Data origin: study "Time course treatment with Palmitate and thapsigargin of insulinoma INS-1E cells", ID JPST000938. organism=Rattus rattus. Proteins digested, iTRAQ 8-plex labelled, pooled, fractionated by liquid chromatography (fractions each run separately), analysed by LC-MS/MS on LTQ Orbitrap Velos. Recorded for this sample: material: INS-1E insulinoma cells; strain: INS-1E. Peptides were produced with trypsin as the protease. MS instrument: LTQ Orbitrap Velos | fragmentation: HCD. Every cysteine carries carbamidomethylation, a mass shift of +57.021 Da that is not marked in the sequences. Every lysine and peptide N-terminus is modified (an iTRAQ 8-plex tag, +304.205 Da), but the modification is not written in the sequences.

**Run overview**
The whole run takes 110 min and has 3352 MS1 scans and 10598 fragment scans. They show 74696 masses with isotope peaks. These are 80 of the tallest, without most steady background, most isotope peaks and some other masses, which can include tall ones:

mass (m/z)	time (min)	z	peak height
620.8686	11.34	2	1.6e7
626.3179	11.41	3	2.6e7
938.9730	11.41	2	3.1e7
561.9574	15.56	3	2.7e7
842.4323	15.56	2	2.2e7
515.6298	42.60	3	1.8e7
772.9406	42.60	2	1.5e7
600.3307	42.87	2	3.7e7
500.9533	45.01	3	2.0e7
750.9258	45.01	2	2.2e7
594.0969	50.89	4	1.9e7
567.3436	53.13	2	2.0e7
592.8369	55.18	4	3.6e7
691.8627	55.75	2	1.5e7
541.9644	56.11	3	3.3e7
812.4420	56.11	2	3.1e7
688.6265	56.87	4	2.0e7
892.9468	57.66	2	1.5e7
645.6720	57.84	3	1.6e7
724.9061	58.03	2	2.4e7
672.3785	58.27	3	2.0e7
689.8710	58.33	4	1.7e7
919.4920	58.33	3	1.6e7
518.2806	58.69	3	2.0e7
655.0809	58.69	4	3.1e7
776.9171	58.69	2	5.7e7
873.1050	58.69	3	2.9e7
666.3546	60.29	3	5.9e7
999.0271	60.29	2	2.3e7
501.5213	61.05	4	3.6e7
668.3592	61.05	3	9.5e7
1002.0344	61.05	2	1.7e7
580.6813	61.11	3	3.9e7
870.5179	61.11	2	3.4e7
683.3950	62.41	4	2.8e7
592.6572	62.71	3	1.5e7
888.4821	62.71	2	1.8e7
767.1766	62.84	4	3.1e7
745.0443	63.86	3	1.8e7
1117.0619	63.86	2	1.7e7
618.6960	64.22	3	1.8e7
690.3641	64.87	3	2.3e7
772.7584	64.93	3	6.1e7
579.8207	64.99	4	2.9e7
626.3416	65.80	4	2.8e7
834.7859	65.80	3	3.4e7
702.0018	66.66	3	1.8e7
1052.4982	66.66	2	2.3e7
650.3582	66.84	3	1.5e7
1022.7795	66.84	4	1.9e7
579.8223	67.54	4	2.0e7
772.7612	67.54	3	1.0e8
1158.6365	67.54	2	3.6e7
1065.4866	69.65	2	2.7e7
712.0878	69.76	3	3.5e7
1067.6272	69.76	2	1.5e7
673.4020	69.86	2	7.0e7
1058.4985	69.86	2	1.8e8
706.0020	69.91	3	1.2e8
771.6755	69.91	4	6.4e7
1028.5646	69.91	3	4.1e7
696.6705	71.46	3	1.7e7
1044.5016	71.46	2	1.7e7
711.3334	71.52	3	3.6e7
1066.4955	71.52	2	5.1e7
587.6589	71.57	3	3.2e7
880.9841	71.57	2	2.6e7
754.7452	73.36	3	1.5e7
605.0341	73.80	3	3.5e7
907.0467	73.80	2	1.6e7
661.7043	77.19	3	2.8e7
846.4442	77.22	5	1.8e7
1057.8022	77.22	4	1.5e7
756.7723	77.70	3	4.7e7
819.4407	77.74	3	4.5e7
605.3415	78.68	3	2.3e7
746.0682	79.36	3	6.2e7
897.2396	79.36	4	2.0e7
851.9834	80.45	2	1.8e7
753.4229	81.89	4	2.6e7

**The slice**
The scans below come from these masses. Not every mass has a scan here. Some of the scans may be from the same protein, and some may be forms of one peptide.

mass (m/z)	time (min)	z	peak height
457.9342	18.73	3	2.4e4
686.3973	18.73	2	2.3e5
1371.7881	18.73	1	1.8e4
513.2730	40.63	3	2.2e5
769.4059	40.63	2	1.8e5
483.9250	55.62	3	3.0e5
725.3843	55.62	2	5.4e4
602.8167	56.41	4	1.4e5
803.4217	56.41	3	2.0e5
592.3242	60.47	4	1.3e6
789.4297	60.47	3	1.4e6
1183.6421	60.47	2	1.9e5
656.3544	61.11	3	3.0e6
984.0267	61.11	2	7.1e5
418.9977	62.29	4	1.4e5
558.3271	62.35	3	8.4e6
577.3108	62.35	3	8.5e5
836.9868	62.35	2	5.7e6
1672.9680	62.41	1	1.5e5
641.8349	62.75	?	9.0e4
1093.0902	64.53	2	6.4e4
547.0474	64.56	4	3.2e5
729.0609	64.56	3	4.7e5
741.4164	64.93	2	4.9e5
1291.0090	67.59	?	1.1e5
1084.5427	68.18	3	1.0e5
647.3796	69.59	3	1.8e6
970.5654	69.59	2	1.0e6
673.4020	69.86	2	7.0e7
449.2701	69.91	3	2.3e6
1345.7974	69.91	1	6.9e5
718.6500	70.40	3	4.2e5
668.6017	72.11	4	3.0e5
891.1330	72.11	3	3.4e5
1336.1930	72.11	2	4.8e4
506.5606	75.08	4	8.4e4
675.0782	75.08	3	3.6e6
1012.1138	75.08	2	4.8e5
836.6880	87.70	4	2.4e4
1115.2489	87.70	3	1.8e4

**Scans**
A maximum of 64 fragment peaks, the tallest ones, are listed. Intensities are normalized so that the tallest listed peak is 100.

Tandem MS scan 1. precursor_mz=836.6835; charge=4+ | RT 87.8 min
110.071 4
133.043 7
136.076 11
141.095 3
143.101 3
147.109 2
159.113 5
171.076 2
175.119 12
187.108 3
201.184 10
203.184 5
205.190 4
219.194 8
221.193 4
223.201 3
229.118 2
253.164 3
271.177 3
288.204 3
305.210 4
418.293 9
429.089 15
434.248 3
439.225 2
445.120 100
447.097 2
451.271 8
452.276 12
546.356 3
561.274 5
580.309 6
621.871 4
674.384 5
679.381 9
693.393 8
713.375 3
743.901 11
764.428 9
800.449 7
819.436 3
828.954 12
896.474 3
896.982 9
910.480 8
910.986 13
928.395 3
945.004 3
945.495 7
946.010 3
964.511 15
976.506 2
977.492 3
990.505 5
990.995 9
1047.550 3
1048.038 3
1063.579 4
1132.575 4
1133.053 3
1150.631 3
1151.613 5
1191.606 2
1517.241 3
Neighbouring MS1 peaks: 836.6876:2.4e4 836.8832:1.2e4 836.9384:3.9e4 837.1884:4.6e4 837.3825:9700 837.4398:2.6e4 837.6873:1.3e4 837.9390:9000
Assignments: 175.119 is y1 | 288.204 is y2 | 451.271 is y3 | 580.309 is y4 | 693.393 is y5 | 764.428 is y6 | 964.511 is y8 | 1063.579 is y9 | 452.276 is b1 | 713.375 is b4 | 621.871 is b6²⁺ | 679.381 is b7²⁺ | 743.901 is b8²⁺ | 800.449 is b9²⁺ | 828.954 is b10²⁺ | 910.480 is b11²⁺ | 990.505 is b12²⁺ | 271.177 is y2-NH3 | 434.248 is y3-NH3 | 133.043 is imm C(cam) | 136.076 is imm Y | 305.210 is tag ion | 910.986 is b11²⁺ iso1 | 990.995 is b12²⁺ iso1
Best match: FSSSPKDELGYCLTSVEAAIEYIR
How sure: confident
Protein: Ankyrin repeat domain 27 (Ankrd27, A0A8I5ZNY3, Rattus norvegicus)

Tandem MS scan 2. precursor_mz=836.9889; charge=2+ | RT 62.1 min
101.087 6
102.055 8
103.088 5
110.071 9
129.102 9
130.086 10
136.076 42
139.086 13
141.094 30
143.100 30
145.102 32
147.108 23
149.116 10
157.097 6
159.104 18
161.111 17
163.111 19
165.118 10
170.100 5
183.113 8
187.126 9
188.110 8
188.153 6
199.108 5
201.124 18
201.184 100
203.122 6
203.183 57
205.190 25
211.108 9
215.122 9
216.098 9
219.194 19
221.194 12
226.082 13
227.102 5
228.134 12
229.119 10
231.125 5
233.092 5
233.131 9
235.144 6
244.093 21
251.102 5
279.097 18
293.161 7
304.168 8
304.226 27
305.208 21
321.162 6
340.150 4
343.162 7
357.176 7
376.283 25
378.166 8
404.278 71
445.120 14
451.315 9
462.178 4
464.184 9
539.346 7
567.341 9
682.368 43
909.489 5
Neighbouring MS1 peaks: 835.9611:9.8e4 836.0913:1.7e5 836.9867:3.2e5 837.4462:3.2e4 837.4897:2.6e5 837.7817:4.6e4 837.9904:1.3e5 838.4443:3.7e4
Assignments: 451.315 is y1 | 404.278 is b1 | 567.341 is b2 | 682.368 is b3 | 909.489 is b5 | 376.283 is a1 | 539.346 is a2 | 343.162 is int DLN | 357.176 is int LNE | 102.055 is imm E | 136.076 is imm Y | 305.208 is tag ion
Best match: VYDLNEIAK
How sure: confident
Protein: Ester hydrolase C11orf54 homolog (Q5U2Q3, Rattus norvegicus)

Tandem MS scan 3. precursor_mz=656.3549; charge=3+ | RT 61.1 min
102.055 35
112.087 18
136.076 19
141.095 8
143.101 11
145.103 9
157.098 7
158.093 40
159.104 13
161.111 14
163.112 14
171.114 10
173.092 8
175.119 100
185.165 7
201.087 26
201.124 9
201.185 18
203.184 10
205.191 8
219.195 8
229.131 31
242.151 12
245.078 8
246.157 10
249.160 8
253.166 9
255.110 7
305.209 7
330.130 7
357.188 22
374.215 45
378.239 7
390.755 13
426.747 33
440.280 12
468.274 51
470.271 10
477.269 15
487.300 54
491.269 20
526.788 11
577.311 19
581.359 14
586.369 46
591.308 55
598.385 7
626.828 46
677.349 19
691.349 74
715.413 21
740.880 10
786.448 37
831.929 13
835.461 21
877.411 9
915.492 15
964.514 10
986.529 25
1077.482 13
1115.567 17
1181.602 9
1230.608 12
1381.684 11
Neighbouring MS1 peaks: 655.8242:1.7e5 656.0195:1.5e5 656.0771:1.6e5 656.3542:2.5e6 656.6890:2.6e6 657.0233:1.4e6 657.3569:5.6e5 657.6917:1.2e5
Assignments: 175.119 is y1 | 246.157 is y2 | 159.104 is y3²⁺ | 374.215 is y4 | 487.300 is y5 | 586.369 is y6 | 715.413 is y7 | 786.448 is y8 | 915.492 is y9 | 986.529 is y10 | 1115.567 is y11 | 1230.608 is y12 | 468.274 is b1 | 581.359 is b2 | 426.747 is b4²⁺ | 491.269 is b5²⁺ | 526.788 is b6²⁺ | 1181.602 is b7 | 591.308 is b7²⁺ | 626.828 is b8²⁺ | 1381.684 is b9 | 691.349 is b9²⁺ | 740.880 is b10²⁺ | 158.093 is y1-NH3 | 229.131 is y2-NH3 | 357.188 is y4-NH3 | 470.271 is y5-NH3 | 835.461 is b4-NH3 | 964.514 is b5-NH3 | 440.280 is a1 | 171.114 is int LG | 173.092 is int EA-CO | 201.087 is int EA | 242.151 is int LGA | 245.078 is int DE | 330.130 is int EAE | 102.055 is imm E | 112.087 is imm R-NH3 | 136.076 is imm Y | 305.209 is tag ion
Best match: YLRDEAEAEVLGAAR
How sure: confident
Protein: Polyprenol dehydrogenase (Dhrsx, A0A8J8YGQ6, Rattus norvegicus)

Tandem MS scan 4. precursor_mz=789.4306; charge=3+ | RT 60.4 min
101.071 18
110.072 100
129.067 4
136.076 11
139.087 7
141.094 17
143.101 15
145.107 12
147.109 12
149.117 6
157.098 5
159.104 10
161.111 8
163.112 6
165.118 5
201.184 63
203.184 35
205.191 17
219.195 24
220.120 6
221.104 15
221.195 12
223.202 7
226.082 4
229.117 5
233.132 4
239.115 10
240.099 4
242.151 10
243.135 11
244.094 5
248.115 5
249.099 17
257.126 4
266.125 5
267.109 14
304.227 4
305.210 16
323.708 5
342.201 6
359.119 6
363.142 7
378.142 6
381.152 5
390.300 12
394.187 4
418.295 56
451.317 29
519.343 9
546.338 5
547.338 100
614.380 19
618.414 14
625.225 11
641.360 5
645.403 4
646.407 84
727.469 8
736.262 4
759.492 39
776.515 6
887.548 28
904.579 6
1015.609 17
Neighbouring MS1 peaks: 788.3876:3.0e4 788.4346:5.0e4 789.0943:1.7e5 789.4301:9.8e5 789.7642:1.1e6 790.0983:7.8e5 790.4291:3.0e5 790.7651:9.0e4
Assignments: 451.317 is y1 | 614.380 is y2 | 727.469 is y3 | 418.295 is b1 | 547.338 is b2 | 646.407 is b3 | 759.492 is b4 | 887.548 is b5 | 1015.609 is b6 | 641.360 is b8²⁺ | 390.300 is a1 | 519.343 is a2 | 618.414 is a3 | 226.082 is int EN-H2O | 229.117 is int EV | 239.115 is int HE-CO | 242.151 is int LQ | 244.094 is int EN | 249.099 is int HE-H2O | 257.126 is int QQ | 266.125 is int QH | 267.109 is int HE | 342.201 is int EVL | 359.119 is int NED | 363.142 is int HEN-H2O | 381.152 is int HEN | 394.187 is int QQH | 101.071 is imm Q | 110.072 is imm H | 136.076 is imm Y | 305.210 is tag ion
Best match: IEVLQQHENEDIYK
How sure: confident
Protein: Importin subunit alpha (Kpna3, Q56R18, Rattus norvegicus)

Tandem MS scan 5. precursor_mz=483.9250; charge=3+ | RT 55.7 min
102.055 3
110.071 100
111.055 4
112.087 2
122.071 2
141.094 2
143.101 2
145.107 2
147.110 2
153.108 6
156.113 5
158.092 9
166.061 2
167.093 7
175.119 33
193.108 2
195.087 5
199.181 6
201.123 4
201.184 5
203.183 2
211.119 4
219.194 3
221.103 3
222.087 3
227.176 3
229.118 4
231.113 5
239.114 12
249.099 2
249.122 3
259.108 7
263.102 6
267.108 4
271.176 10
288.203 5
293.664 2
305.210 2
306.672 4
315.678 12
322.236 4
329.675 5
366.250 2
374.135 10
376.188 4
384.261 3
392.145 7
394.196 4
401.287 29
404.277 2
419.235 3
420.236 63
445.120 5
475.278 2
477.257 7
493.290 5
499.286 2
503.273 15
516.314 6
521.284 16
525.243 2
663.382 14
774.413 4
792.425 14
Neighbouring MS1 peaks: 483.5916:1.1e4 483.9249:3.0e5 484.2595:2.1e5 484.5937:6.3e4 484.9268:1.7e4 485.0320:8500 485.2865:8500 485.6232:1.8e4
Assignments: 175.119 is y1 | 288.203 is y2 | 401.287 is y3 | 516.314 is y4 | 663.382 is y5 | 792.425 is y6 | 420.236 is b1 | 521.284 is b2 | 329.675 is b3²⁺ | 394.196 is b4²⁺ | 525.243 is b6²⁺ | 158.092 is y1-NH3 | 271.176 is y2-NH3 | 384.261 is y3-NH3 | 499.286 is y4-NH3 | 774.413 is y6-H2O | 503.273 is b2-H2O | 493.290 is a2 | 199.181 is int LL-CO | 201.123 is int DL-CO | 211.119 is int TH-CO | 221.103 is int TH-H2O | 227.176 is int LL | 229.118 is int DL | 239.114 is int TH | 249.099 is int HE-H2O | 263.102 is int FD | 267.108 is int HE | 374.135 is int EFD-H2O | 376.188 is int FDL | 392.145 is int EFD | 102.055 is imm E | 110.071 is imm H | 112.087 is imm R-NH3 | 305.210 is tag ion
Best match: DTHEFDLLR
How sure: confident
Protein: Zinc finger protein 277 (Zfp277, A0A8I5ZM30, Rattus norvegicus)

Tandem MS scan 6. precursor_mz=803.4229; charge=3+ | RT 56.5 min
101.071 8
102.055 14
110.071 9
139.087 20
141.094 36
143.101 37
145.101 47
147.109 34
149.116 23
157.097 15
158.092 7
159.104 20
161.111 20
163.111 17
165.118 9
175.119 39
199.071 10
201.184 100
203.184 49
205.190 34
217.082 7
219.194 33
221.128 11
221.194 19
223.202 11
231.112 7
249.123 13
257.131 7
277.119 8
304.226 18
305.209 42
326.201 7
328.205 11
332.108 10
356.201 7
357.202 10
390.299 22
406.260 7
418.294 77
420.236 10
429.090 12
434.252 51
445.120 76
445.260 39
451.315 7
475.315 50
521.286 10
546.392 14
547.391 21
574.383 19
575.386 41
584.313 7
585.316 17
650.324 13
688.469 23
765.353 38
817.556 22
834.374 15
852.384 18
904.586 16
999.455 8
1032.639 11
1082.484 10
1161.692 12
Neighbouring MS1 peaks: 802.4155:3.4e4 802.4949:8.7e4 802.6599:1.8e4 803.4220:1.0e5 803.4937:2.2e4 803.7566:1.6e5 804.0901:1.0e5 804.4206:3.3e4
Assignments: 175.119 is y1 | 817.556 is y4 | 904.586 is y5 | 1032.639 is y6 | 1161.692 is y7 | 434.252 is b1 | 521.286 is b2 | 650.324 is b3 | 765.353 is b4 | 852.384 is b5 | 999.455 is b6 | 158.092 is y1-NH3 | 834.374 is b5-H2O | 1082.484 is b7-H2O | 406.260 is a1 | 101.071 is imm Q | 102.055 is imm E | 305.209 is tag ion
Best match: ESEDSFTFEQSPLKR
How sure: confident
Protein: S1 RNA-binding domain-containing protein 1 (Srbd1, D4A9B0, Rattus norvegicus)

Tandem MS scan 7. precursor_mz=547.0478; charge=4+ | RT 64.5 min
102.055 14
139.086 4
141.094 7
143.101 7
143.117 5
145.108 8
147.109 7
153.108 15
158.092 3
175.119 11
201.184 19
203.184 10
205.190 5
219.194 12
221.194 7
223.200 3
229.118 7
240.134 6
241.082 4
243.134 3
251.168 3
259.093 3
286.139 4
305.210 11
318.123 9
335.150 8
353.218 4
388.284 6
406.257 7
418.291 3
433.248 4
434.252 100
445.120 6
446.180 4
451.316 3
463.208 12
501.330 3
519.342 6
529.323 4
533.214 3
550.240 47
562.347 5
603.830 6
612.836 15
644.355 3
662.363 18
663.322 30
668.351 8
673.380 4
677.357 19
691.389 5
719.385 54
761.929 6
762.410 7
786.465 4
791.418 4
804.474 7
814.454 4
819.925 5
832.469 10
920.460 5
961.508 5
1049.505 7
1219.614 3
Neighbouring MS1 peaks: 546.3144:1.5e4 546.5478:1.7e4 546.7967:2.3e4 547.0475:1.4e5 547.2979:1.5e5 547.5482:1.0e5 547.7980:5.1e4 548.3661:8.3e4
Assignments: 175.119 is y1 | 335.150 is y2 | 463.208 is y3 | 550.240 is y4 | 663.322 is y5 | 612.836 is y7²⁺ | 677.357 is y8²⁺ | 762.410 is y10²⁺ | 819.925 is y11²⁺ | 434.252 is b1 | 662.363 is b3 | 719.385 is b4 | 832.469 is b5 | 961.508 is b6 | 761.929 is b8²⁺ | 158.092 is y1-NH3 | 318.123 is y2-NH3 | 446.180 is y3-NH3 | 533.214 is y4-NH3 | 603.830 is y7-H2O²⁺ | 668.351 is y8-H2O²⁺ | 529.323 is b2-H2O | 644.355 is b3-H2O | 814.454 is b5-H2O | 406.257 is a1 | 519.342 is a2 | 691.389 is a4 | 804.474 is a5 | 229.118 is int ID | 241.082 is int EE-H2O | 243.134 is int LE | 259.093 is int EE | 286.139 is int IDG | 562.347 is int EK | 102.055 is imm E | 305.210 is tag ion
Best match: EIDGLEEKLSQCR
How sure: confident
Protein: Coiled-coil domain-containing protein 167 (Ccdc167, A0ABK0M027, Rattus norvegicus)

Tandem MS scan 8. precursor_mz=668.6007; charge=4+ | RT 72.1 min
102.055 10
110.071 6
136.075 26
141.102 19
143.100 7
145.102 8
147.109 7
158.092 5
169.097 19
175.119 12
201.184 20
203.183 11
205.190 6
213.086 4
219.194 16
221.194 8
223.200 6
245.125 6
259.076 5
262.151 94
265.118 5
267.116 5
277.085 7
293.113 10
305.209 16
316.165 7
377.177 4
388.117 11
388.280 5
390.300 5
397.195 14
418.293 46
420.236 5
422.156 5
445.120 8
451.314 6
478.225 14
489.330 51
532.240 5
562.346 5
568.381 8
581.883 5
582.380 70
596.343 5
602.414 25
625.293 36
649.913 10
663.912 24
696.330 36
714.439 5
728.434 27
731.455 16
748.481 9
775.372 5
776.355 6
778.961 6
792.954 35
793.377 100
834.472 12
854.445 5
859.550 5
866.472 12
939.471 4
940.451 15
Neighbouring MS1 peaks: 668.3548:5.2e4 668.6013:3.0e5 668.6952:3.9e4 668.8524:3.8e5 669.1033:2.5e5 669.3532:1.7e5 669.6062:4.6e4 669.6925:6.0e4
Assignments: 175.119 is y1 | 262.151 is y2 | 377.177 is y3 | 478.225 is y4 | 625.293 is y5 | 696.330 is y6 | 793.377 is y7 | 397.195 is y7²⁺ | 940.451 is y8 | 418.293 is b1 | 489.330 is b2 | 602.414 is b3 | 731.455 is b4 | 582.380 is b5²⁺ | 663.912 is b6²⁺ | 728.434 is b7²⁺ | 792.954 is b8²⁺ | 866.472 is b9²⁺ | 158.092 is y1-NH3 | 245.125 is y2-NH3 | 775.372 is y7-H2O | 776.355 is y7-NH3 | 390.300 is a1 | 141.102 is int PA-CO | 169.097 is int PA | 259.076 is int EM(ox)-H2O | 265.118 is int YE-CO | 277.085 is int EM(ox) | 293.113 is int YE | 316.165 is int FPA | 422.156 is int YEE | 532.240 is int PAFTD | 562.346 is int EK | 854.445 is int EKYE | 102.055 is imm E | 136.075 is imm Y | 305.209 is tag ion
Best match: LALEKYEEM(ox)FPAFTDSR
How sure: confident
Protein: Beta-soluble NSF attachment protein (Napb, P85969, Rattus norvegicus)

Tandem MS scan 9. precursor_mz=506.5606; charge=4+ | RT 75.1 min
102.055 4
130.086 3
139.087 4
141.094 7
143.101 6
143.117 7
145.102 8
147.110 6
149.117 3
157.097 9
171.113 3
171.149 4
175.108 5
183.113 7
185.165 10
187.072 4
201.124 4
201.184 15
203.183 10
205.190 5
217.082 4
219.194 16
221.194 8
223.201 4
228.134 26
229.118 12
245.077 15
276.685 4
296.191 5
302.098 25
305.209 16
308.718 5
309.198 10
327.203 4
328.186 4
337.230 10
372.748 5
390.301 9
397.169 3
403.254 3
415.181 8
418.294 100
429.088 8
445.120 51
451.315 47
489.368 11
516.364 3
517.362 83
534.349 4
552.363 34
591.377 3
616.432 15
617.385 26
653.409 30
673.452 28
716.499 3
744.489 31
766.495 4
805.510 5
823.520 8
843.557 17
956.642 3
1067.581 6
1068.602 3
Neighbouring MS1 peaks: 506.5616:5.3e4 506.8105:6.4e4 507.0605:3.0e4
Assignments: 451.315 is y1 | 552.363 is y2 | 276.685 is y2²⁺ | 653.409 is y3 | 766.495 is y4 | 823.520 is y5 | 1067.581 is y7 | 418.294 is b1 | 517.362 is b2 | 616.432 is b3 | 673.452 is b4 | 744.489 is b5 | 843.557 is b6 | 956.642 is b7 | 534.349 is y2-H2O | 805.510 is y5-H2O | 403.254 is y5-H2O²⁺ | 390.301 is a1 | 489.368 is a2 | 716.499 is a5 | 143.117 is int AV-CO | 157.097 is int VG | 171.113 is int AV | 187.072 is int EG | 201.124 is int ID-CO | 217.082 is int DE-CO | 228.134 is int VGA | 229.118 is int ID | 245.077 is int DE | 302.098 is int DEG | 327.203 is int VVGA | 328.186 is int VID | 415.181 is int IDEG | 102.055 is imm E | 305.209 is tag ion
Best match: LVVGAVIDEGLTTK
How sure: confident
Protein: RCG48016, isoform CRA_c (C1h11orf98, A6HZX0, Rattus norvegicus)

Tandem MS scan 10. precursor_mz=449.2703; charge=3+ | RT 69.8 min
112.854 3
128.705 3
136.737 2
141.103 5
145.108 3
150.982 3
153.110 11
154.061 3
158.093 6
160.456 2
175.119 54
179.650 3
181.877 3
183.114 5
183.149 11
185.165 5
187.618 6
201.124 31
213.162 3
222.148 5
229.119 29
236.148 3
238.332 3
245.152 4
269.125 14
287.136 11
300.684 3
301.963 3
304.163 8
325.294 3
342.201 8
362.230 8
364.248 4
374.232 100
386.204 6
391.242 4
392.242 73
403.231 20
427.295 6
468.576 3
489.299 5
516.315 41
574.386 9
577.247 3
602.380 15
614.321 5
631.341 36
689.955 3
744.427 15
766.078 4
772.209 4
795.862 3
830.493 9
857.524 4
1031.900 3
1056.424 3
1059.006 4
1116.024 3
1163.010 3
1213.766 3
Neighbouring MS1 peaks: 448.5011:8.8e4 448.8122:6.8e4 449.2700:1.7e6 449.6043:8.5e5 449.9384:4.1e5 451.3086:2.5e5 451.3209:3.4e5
Assignments: 175.119 is y1 | 304.163 is y2 | 403.231 is y3 | 516.315 is y4 | 631.341 is y5 | 744.427 is y6 | 392.242 is b1 | 489.299 is b2 | 602.380 is b3 | 830.493 is b5 | 158.093 is y1-NH3 | 287.136 is y2-NH3 | 386.204 is y3-NH3 | 614.321 is y5-NH3 | 364.248 is a1 | 574.386 is a3 | 185.165 is int IV-CO | 201.124 is int LD-CO | 213.162 is int IV | 229.119 is int LD | 342.201 is int LLD
Best match: SPLLDIVER
How sure: confident
Protein: Twinfilin-1 (Twf1, Q5RJR2, Rattus norvegicus)

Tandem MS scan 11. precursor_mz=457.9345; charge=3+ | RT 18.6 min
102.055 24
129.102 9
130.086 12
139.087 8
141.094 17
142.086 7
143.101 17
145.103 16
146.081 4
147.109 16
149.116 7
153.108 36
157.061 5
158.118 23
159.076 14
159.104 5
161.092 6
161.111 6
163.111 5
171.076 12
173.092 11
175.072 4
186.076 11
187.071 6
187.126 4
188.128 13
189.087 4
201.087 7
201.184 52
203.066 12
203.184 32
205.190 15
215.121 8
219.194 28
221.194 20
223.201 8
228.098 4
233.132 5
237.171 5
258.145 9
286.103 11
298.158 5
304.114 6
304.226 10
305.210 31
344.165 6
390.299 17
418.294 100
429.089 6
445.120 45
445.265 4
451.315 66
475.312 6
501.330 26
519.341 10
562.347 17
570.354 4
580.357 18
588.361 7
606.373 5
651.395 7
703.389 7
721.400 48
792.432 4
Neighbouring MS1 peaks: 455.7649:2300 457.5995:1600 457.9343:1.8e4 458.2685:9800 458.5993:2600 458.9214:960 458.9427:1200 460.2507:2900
Assignments: 451.315 is y1 | 580.357 is y2 | 651.395 is y3 | 418.294 is b1 | 519.341 is b2 | 606.373 is b3 | 721.400 is b4 | 792.432 is b5 | 562.347 is y2-H2O | 501.330 is b2-H2O | 588.361 is b3-H2O | 703.389 is b4-H2O | 390.299 is a1 | 286.103 is int TSD-H2O | 304.114 is int TSD | 102.055 is imm E | 305.210 is tag ion
Best match: LTSDAEK
How sure: confident
Protein: S1 RNA-binding domain-containing protein 1 (Srbd1, D4A9B0, Rattus norvegicus)

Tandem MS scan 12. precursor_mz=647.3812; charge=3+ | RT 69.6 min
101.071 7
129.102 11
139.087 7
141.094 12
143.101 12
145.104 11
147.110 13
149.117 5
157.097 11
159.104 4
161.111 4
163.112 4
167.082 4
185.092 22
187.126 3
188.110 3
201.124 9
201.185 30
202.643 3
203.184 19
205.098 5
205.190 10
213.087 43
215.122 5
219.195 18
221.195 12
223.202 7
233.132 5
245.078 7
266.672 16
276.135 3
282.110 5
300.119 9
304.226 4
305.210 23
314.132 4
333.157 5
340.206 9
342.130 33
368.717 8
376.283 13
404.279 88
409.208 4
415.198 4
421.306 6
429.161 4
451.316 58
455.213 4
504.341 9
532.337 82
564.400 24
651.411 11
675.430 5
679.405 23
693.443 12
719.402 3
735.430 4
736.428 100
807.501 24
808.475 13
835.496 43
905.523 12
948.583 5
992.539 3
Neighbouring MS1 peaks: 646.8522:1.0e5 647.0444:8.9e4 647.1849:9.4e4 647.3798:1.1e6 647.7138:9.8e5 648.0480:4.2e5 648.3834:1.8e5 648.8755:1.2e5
Assignments: 451.316 is y1 | 564.400 is y2 | 693.443 is y3 | 808.475 is y4 | 905.523 is y5 | 404.279 is b1 | 532.337 is b2 | 679.405 is b3 | 736.428 is b4 | 835.496 is b5 | 948.583 is b6 | 675.430 is y3-H2O | 719.402 is b4-NH3 | 376.283 is a1 | 504.341 is a2 | 651.411 is a3 | 807.501 is a5 | 129.102 is int GV-CO | 157.097 is int GV | 167.082 is int SP-H2O | 185.092 is int SP | 201.124 is int LS | 205.098 is int FG | 213.087 is int PD | 245.078 is int DE | 276.135 is int QF | 282.110 is int SPD-H2O | 300.119 is int SPD | 333.157 is int QFG | 342.130 is int PDE | 429.161 is int SPDE | 455.213 is int PDEL | 101.071 is imm Q | 305.210 is tag ion
Best match: VQFGVLSPDELK
How sure: confident
Protein: DNA-directed RNA polymerase subunit (Polr2a, D4A5A6, Rattus norvegicus)

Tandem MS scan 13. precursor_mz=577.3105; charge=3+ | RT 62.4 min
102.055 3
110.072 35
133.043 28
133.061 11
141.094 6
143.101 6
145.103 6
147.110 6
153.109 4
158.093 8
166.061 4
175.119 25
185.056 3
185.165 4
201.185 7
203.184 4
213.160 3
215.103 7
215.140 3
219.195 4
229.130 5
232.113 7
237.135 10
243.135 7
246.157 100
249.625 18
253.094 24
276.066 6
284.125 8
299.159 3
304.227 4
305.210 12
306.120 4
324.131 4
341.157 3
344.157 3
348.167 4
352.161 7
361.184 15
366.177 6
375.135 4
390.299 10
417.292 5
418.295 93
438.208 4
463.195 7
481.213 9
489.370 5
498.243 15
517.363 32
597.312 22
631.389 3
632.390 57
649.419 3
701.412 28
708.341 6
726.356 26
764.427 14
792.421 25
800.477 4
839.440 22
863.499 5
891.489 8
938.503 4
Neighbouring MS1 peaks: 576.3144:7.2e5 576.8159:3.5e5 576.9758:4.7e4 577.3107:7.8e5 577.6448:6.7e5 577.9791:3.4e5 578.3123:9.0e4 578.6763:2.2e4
Assignments: 175.119 is y1 | 246.157 is y2 | 361.184 is y3 | 498.243 is y4 | 249.625 is y4²⁺ | 597.312 is y5 | 299.159 is y5²⁺ | 726.356 is y6 | 839.440 is y7 | 938.503 is y8 | 418.295 is b1 | 517.363 is b2 | 632.390 is b3 | 792.421 is b4 | 891.489 is b5 | 158.093 is y1-NH3 | 229.130 is y2-NH3 | 344.157 is y3-NH3 | 481.213 is y4-NH3 | 708.341 is y6-H2O | 390.299 is a1 | 489.370 is a2 | 764.427 is a4 | 863.499 is a5 | 185.165 is int VI-CO | 213.160 is int VI | 215.103 is int VD | 215.140 is int IE-CO | 237.135 is int VH | 243.135 is int IE | 253.094 is int HD | 276.066 is int DC | 324.131 is int HDA | 348.167 is int EVH-H2O | 352.161 is int VHD | 366.177 is int EVH | 375.135 is int VDC | 102.055 is imm E | 110.072 is imm H | 133.043 is imm C(cam) | 305.210 is tag ion
Best match: LVDCVIEVHDAR
How sure: confident
Protein: Mitochondrial GTPase 1 (Mtg1, E9PTB3, Rattus norvegicus)

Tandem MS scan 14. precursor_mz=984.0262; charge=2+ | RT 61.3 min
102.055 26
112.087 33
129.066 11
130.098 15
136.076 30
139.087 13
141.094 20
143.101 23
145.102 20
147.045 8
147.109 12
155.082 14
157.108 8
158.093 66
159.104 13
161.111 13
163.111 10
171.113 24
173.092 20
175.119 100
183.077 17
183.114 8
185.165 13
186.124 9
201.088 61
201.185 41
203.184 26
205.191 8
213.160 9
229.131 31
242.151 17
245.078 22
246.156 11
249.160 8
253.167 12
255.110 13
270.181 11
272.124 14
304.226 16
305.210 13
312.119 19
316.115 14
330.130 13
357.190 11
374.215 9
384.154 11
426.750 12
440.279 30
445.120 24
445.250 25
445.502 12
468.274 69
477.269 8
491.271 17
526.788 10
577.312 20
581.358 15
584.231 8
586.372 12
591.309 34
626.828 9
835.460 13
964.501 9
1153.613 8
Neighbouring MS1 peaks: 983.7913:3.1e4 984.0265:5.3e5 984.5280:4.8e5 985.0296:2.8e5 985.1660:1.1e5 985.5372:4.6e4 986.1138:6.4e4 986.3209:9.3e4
The same neutral mass as scan 3, at another charge and at about the same time. The peaks in common include that scan's b1, b2, b7²⁺, b8²⁺, y1, y2, y4 and y6.
Assignments: 175.119 is y1 | 246.156 is y2 | 374.215 is y4 | 586.372 is y6 | 468.274 is b1 | 581.358 is b2 | 591.309 is b7²⁺ | 626.828 is b8²⁺ | 157.108 is y1-H2O | 158.093 is y1-NH3 | 229.131 is y2-NH3 | 357.190 is y4-NH3 | 835.460 is b4-NH3 | 964.501 is b5-NH3 | 440.279 is a1 | 242.151 is int LGA | 270.181 is int VLG | 272.124 is int AEA | 312.119 is int EAE-H2O | 316.115 is int DEA | 330.130 is int EAE | 102.055 is imm E | 112.087 is imm R-NH3 | 136.076 is imm Y | 305.210 is tag ion
Best match: YLRDEAEAEVLGAAR
How sure: confident
Protein: Polyprenol dehydrogenase (Dhrsx, A0A8J8YGQ6, Rattus norvegicus)

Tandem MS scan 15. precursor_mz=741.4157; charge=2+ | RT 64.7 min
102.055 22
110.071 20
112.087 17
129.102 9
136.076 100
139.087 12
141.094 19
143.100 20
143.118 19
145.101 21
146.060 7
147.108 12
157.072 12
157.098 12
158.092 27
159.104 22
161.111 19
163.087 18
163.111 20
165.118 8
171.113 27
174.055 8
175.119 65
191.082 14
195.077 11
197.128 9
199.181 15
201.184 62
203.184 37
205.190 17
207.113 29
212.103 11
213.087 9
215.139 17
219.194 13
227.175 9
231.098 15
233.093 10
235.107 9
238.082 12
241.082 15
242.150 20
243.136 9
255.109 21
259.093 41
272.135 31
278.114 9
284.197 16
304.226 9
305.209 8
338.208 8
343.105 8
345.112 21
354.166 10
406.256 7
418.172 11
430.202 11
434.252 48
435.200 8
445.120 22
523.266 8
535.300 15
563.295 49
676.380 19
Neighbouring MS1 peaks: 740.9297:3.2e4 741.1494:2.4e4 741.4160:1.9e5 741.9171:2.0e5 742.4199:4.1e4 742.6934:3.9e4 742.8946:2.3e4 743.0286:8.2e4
Assignments: 175.119 is y1 | 523.266 is y4 | 434.252 is b1 | 563.295 is b2 | 676.380 is b3 | 158.092 is y1-NH3 | 272.135 is y2-NH3 | 435.200 is y3-NH3 | 406.256 is a1 | 535.300 is a2 | 242.150 is int GIA | 284.197 is int LIG | 102.055 is imm E | 112.087 is imm R-NH3 | 136.076 is imm Y | 305.209 is tag ion
Best match: EELIGIAYNR
How sure: confident
Protein: FERM domain containing kindlin 2 (Fermt2, F7ERM0, Rattus norvegicus)

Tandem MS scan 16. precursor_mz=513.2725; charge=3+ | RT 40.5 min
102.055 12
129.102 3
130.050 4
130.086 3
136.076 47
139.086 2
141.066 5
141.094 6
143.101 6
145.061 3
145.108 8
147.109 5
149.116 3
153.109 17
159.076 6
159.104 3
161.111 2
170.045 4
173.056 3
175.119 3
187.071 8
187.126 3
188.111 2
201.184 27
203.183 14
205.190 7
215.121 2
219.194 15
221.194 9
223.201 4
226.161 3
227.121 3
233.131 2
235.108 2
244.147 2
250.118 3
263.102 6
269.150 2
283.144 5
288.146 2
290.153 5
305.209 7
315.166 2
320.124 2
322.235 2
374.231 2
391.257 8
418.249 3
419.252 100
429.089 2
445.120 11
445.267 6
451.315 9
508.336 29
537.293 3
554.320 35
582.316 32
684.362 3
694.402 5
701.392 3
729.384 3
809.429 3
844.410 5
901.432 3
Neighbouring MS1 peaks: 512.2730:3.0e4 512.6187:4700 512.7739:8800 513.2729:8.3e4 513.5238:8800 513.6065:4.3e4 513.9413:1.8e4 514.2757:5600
Assignments: 451.315 is y1 | 226.161 is y1²⁺ | 508.336 is y2 | 694.402 is y4 | 809.429 is y5 | 419.252 is b1 | 582.316 is b2 | 729.384 is b3 | 844.410 is b4 | 901.432 is b5 | 391.257 is a1 | 554.320 is a2 | 701.392 is a3 | 145.061 is int DG-CO | 159.076 is int GE-CO | 173.056 is int DG | 187.071 is int GE | 235.108 is int FD-CO | 263.102 is int FD | 320.124 is int FDG | 102.055 is imm E | 136.076 is imm Y | 305.209 is tag ion
Best match: NYFDGEGK
How sure: confident
Protein: Kinesin family member 23 (Kif23, A0A8I6GJ20, Rattus norvegicus)

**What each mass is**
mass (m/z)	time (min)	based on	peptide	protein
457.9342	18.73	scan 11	LTSDAEK	Srbd1
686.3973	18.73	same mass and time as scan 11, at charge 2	LTSDAEK	Srbd1
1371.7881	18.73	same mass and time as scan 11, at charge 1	LTSDAEK	Srbd1
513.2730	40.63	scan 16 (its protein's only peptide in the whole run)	NYFDGEGK	Kif23 (rests on one peptide)
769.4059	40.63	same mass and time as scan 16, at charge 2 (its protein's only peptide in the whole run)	NYFDGEGK	Kif23 (rests on one peptide)
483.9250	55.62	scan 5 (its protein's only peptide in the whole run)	DTHEFDLLR	Zfp277 (rests on one peptide)
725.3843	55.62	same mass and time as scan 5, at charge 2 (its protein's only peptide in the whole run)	DTHEFDLLR	Zfp277 (rests on one peptide)
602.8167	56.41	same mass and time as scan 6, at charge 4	ESEDSFTFEQSPLKR	Srbd1
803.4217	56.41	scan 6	ESEDSFTFEQSPLKR	Srbd1
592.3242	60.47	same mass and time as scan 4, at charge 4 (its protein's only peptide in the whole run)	IEVLQQHENEDIYK	Kpna3 (rests on one peptide)
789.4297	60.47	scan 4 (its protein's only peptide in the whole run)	IEVLQQHENEDIYK	Kpna3 (rests on one peptide)
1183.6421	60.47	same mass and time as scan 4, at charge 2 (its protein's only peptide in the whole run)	IEVLQQHENEDIYK	Kpna3 (rests on one peptide)
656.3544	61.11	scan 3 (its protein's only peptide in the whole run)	YLRDEAEAEVLGAAR	Dhrsx (rests on one peptide)
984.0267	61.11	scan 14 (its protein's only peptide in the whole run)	YLRDEAEAEVLGAAR	Dhrsx (rests on one peptide)
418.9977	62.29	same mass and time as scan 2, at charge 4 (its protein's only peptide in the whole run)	VYDLNEIAK	Ester hydrolase C11orf54 homolog (Q5U2Q3) (rests on one peptide)
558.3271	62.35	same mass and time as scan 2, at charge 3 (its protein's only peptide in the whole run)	VYDLNEIAK	Ester hydrolase C11orf54 homolog (Q5U2Q3) (rests on one peptide)
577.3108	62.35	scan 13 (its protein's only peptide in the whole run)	LVDCVIEVHDAR	Mtg1 (rests on one peptide)
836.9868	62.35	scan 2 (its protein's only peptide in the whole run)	VYDLNEIAK	Ester hydrolase C11orf54 homolog (Q5U2Q3) (rests on one peptide)
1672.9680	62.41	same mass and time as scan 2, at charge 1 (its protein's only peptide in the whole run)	VYDLNEIAK	Ester hydrolase C11orf54 homolog (Q5U2Q3) (rests on one peptide)
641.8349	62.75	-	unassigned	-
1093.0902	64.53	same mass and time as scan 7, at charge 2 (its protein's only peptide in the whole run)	EIDGLEEKLSQCR	Ccdc167 (rests on one peptide)
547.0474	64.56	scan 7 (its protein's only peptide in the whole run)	EIDGLEEKLSQCR	Ccdc167 (rests on one peptide)
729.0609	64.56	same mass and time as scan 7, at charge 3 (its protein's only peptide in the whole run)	EIDGLEEKLSQCR	Ccdc167 (rests on one peptide)
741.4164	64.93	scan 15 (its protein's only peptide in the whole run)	EELIGIAYNR	Fermt2 (rests on one peptide)
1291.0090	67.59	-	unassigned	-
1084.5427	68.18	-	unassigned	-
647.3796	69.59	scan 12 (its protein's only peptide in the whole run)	VQFGVLSPDELK	Polr2a (rests on one peptide)
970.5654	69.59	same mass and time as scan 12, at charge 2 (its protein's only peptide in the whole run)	VQFGVLSPDELK	Polr2a (rests on one peptide)
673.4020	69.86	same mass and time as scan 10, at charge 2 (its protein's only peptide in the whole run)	SPLLDIVER	Twf1 (rests on one peptide)
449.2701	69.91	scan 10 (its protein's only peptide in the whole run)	SPLLDIVER	Twf1 (rests on one peptide)
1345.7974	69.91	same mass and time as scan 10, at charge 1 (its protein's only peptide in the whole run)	SPLLDIVER	Twf1 (rests on one peptide)
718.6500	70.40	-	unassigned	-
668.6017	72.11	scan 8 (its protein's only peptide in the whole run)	LALEKYEEM(ox)FPAFTDSR	Napb (rests on one peptide)
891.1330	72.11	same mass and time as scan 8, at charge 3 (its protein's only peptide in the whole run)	LALEKYEEM(ox)FPAFTDSR	Napb (rests on one peptide)
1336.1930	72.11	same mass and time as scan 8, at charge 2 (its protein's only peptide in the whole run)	LALEKYEEM(ox)FPAFTDSR	Napb (rests on one peptide)
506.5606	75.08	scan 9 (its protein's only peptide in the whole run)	LVVGAVIDEGLTTK	C1h11orf98 (rests on one peptide)
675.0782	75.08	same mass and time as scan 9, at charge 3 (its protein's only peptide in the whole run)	LVVGAVIDEGLTTK	C1h11orf98 (rests on one peptide)
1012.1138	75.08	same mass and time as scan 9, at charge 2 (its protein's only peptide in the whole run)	LVVGAVIDEGLTTK	C1h11orf98 (rests on one peptide)
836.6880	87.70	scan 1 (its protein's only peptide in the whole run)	FSSSPKDELGYCLTSVEAAIEYIR	Ankrd27 (rests on one peptide)
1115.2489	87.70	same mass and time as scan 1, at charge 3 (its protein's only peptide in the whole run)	FSSSPKDELGYCLTSVEAAIEYIR	Ankrd27 (rests on one peptide)

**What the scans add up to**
- Scans 6 and 11: 2 peptides of S1 RNA-binding domain-containing protein 1 (Srbd1, D4A9B0, Rattus norvegicus). These scans cover residues 166-180 and 505-511 of its 983 residues.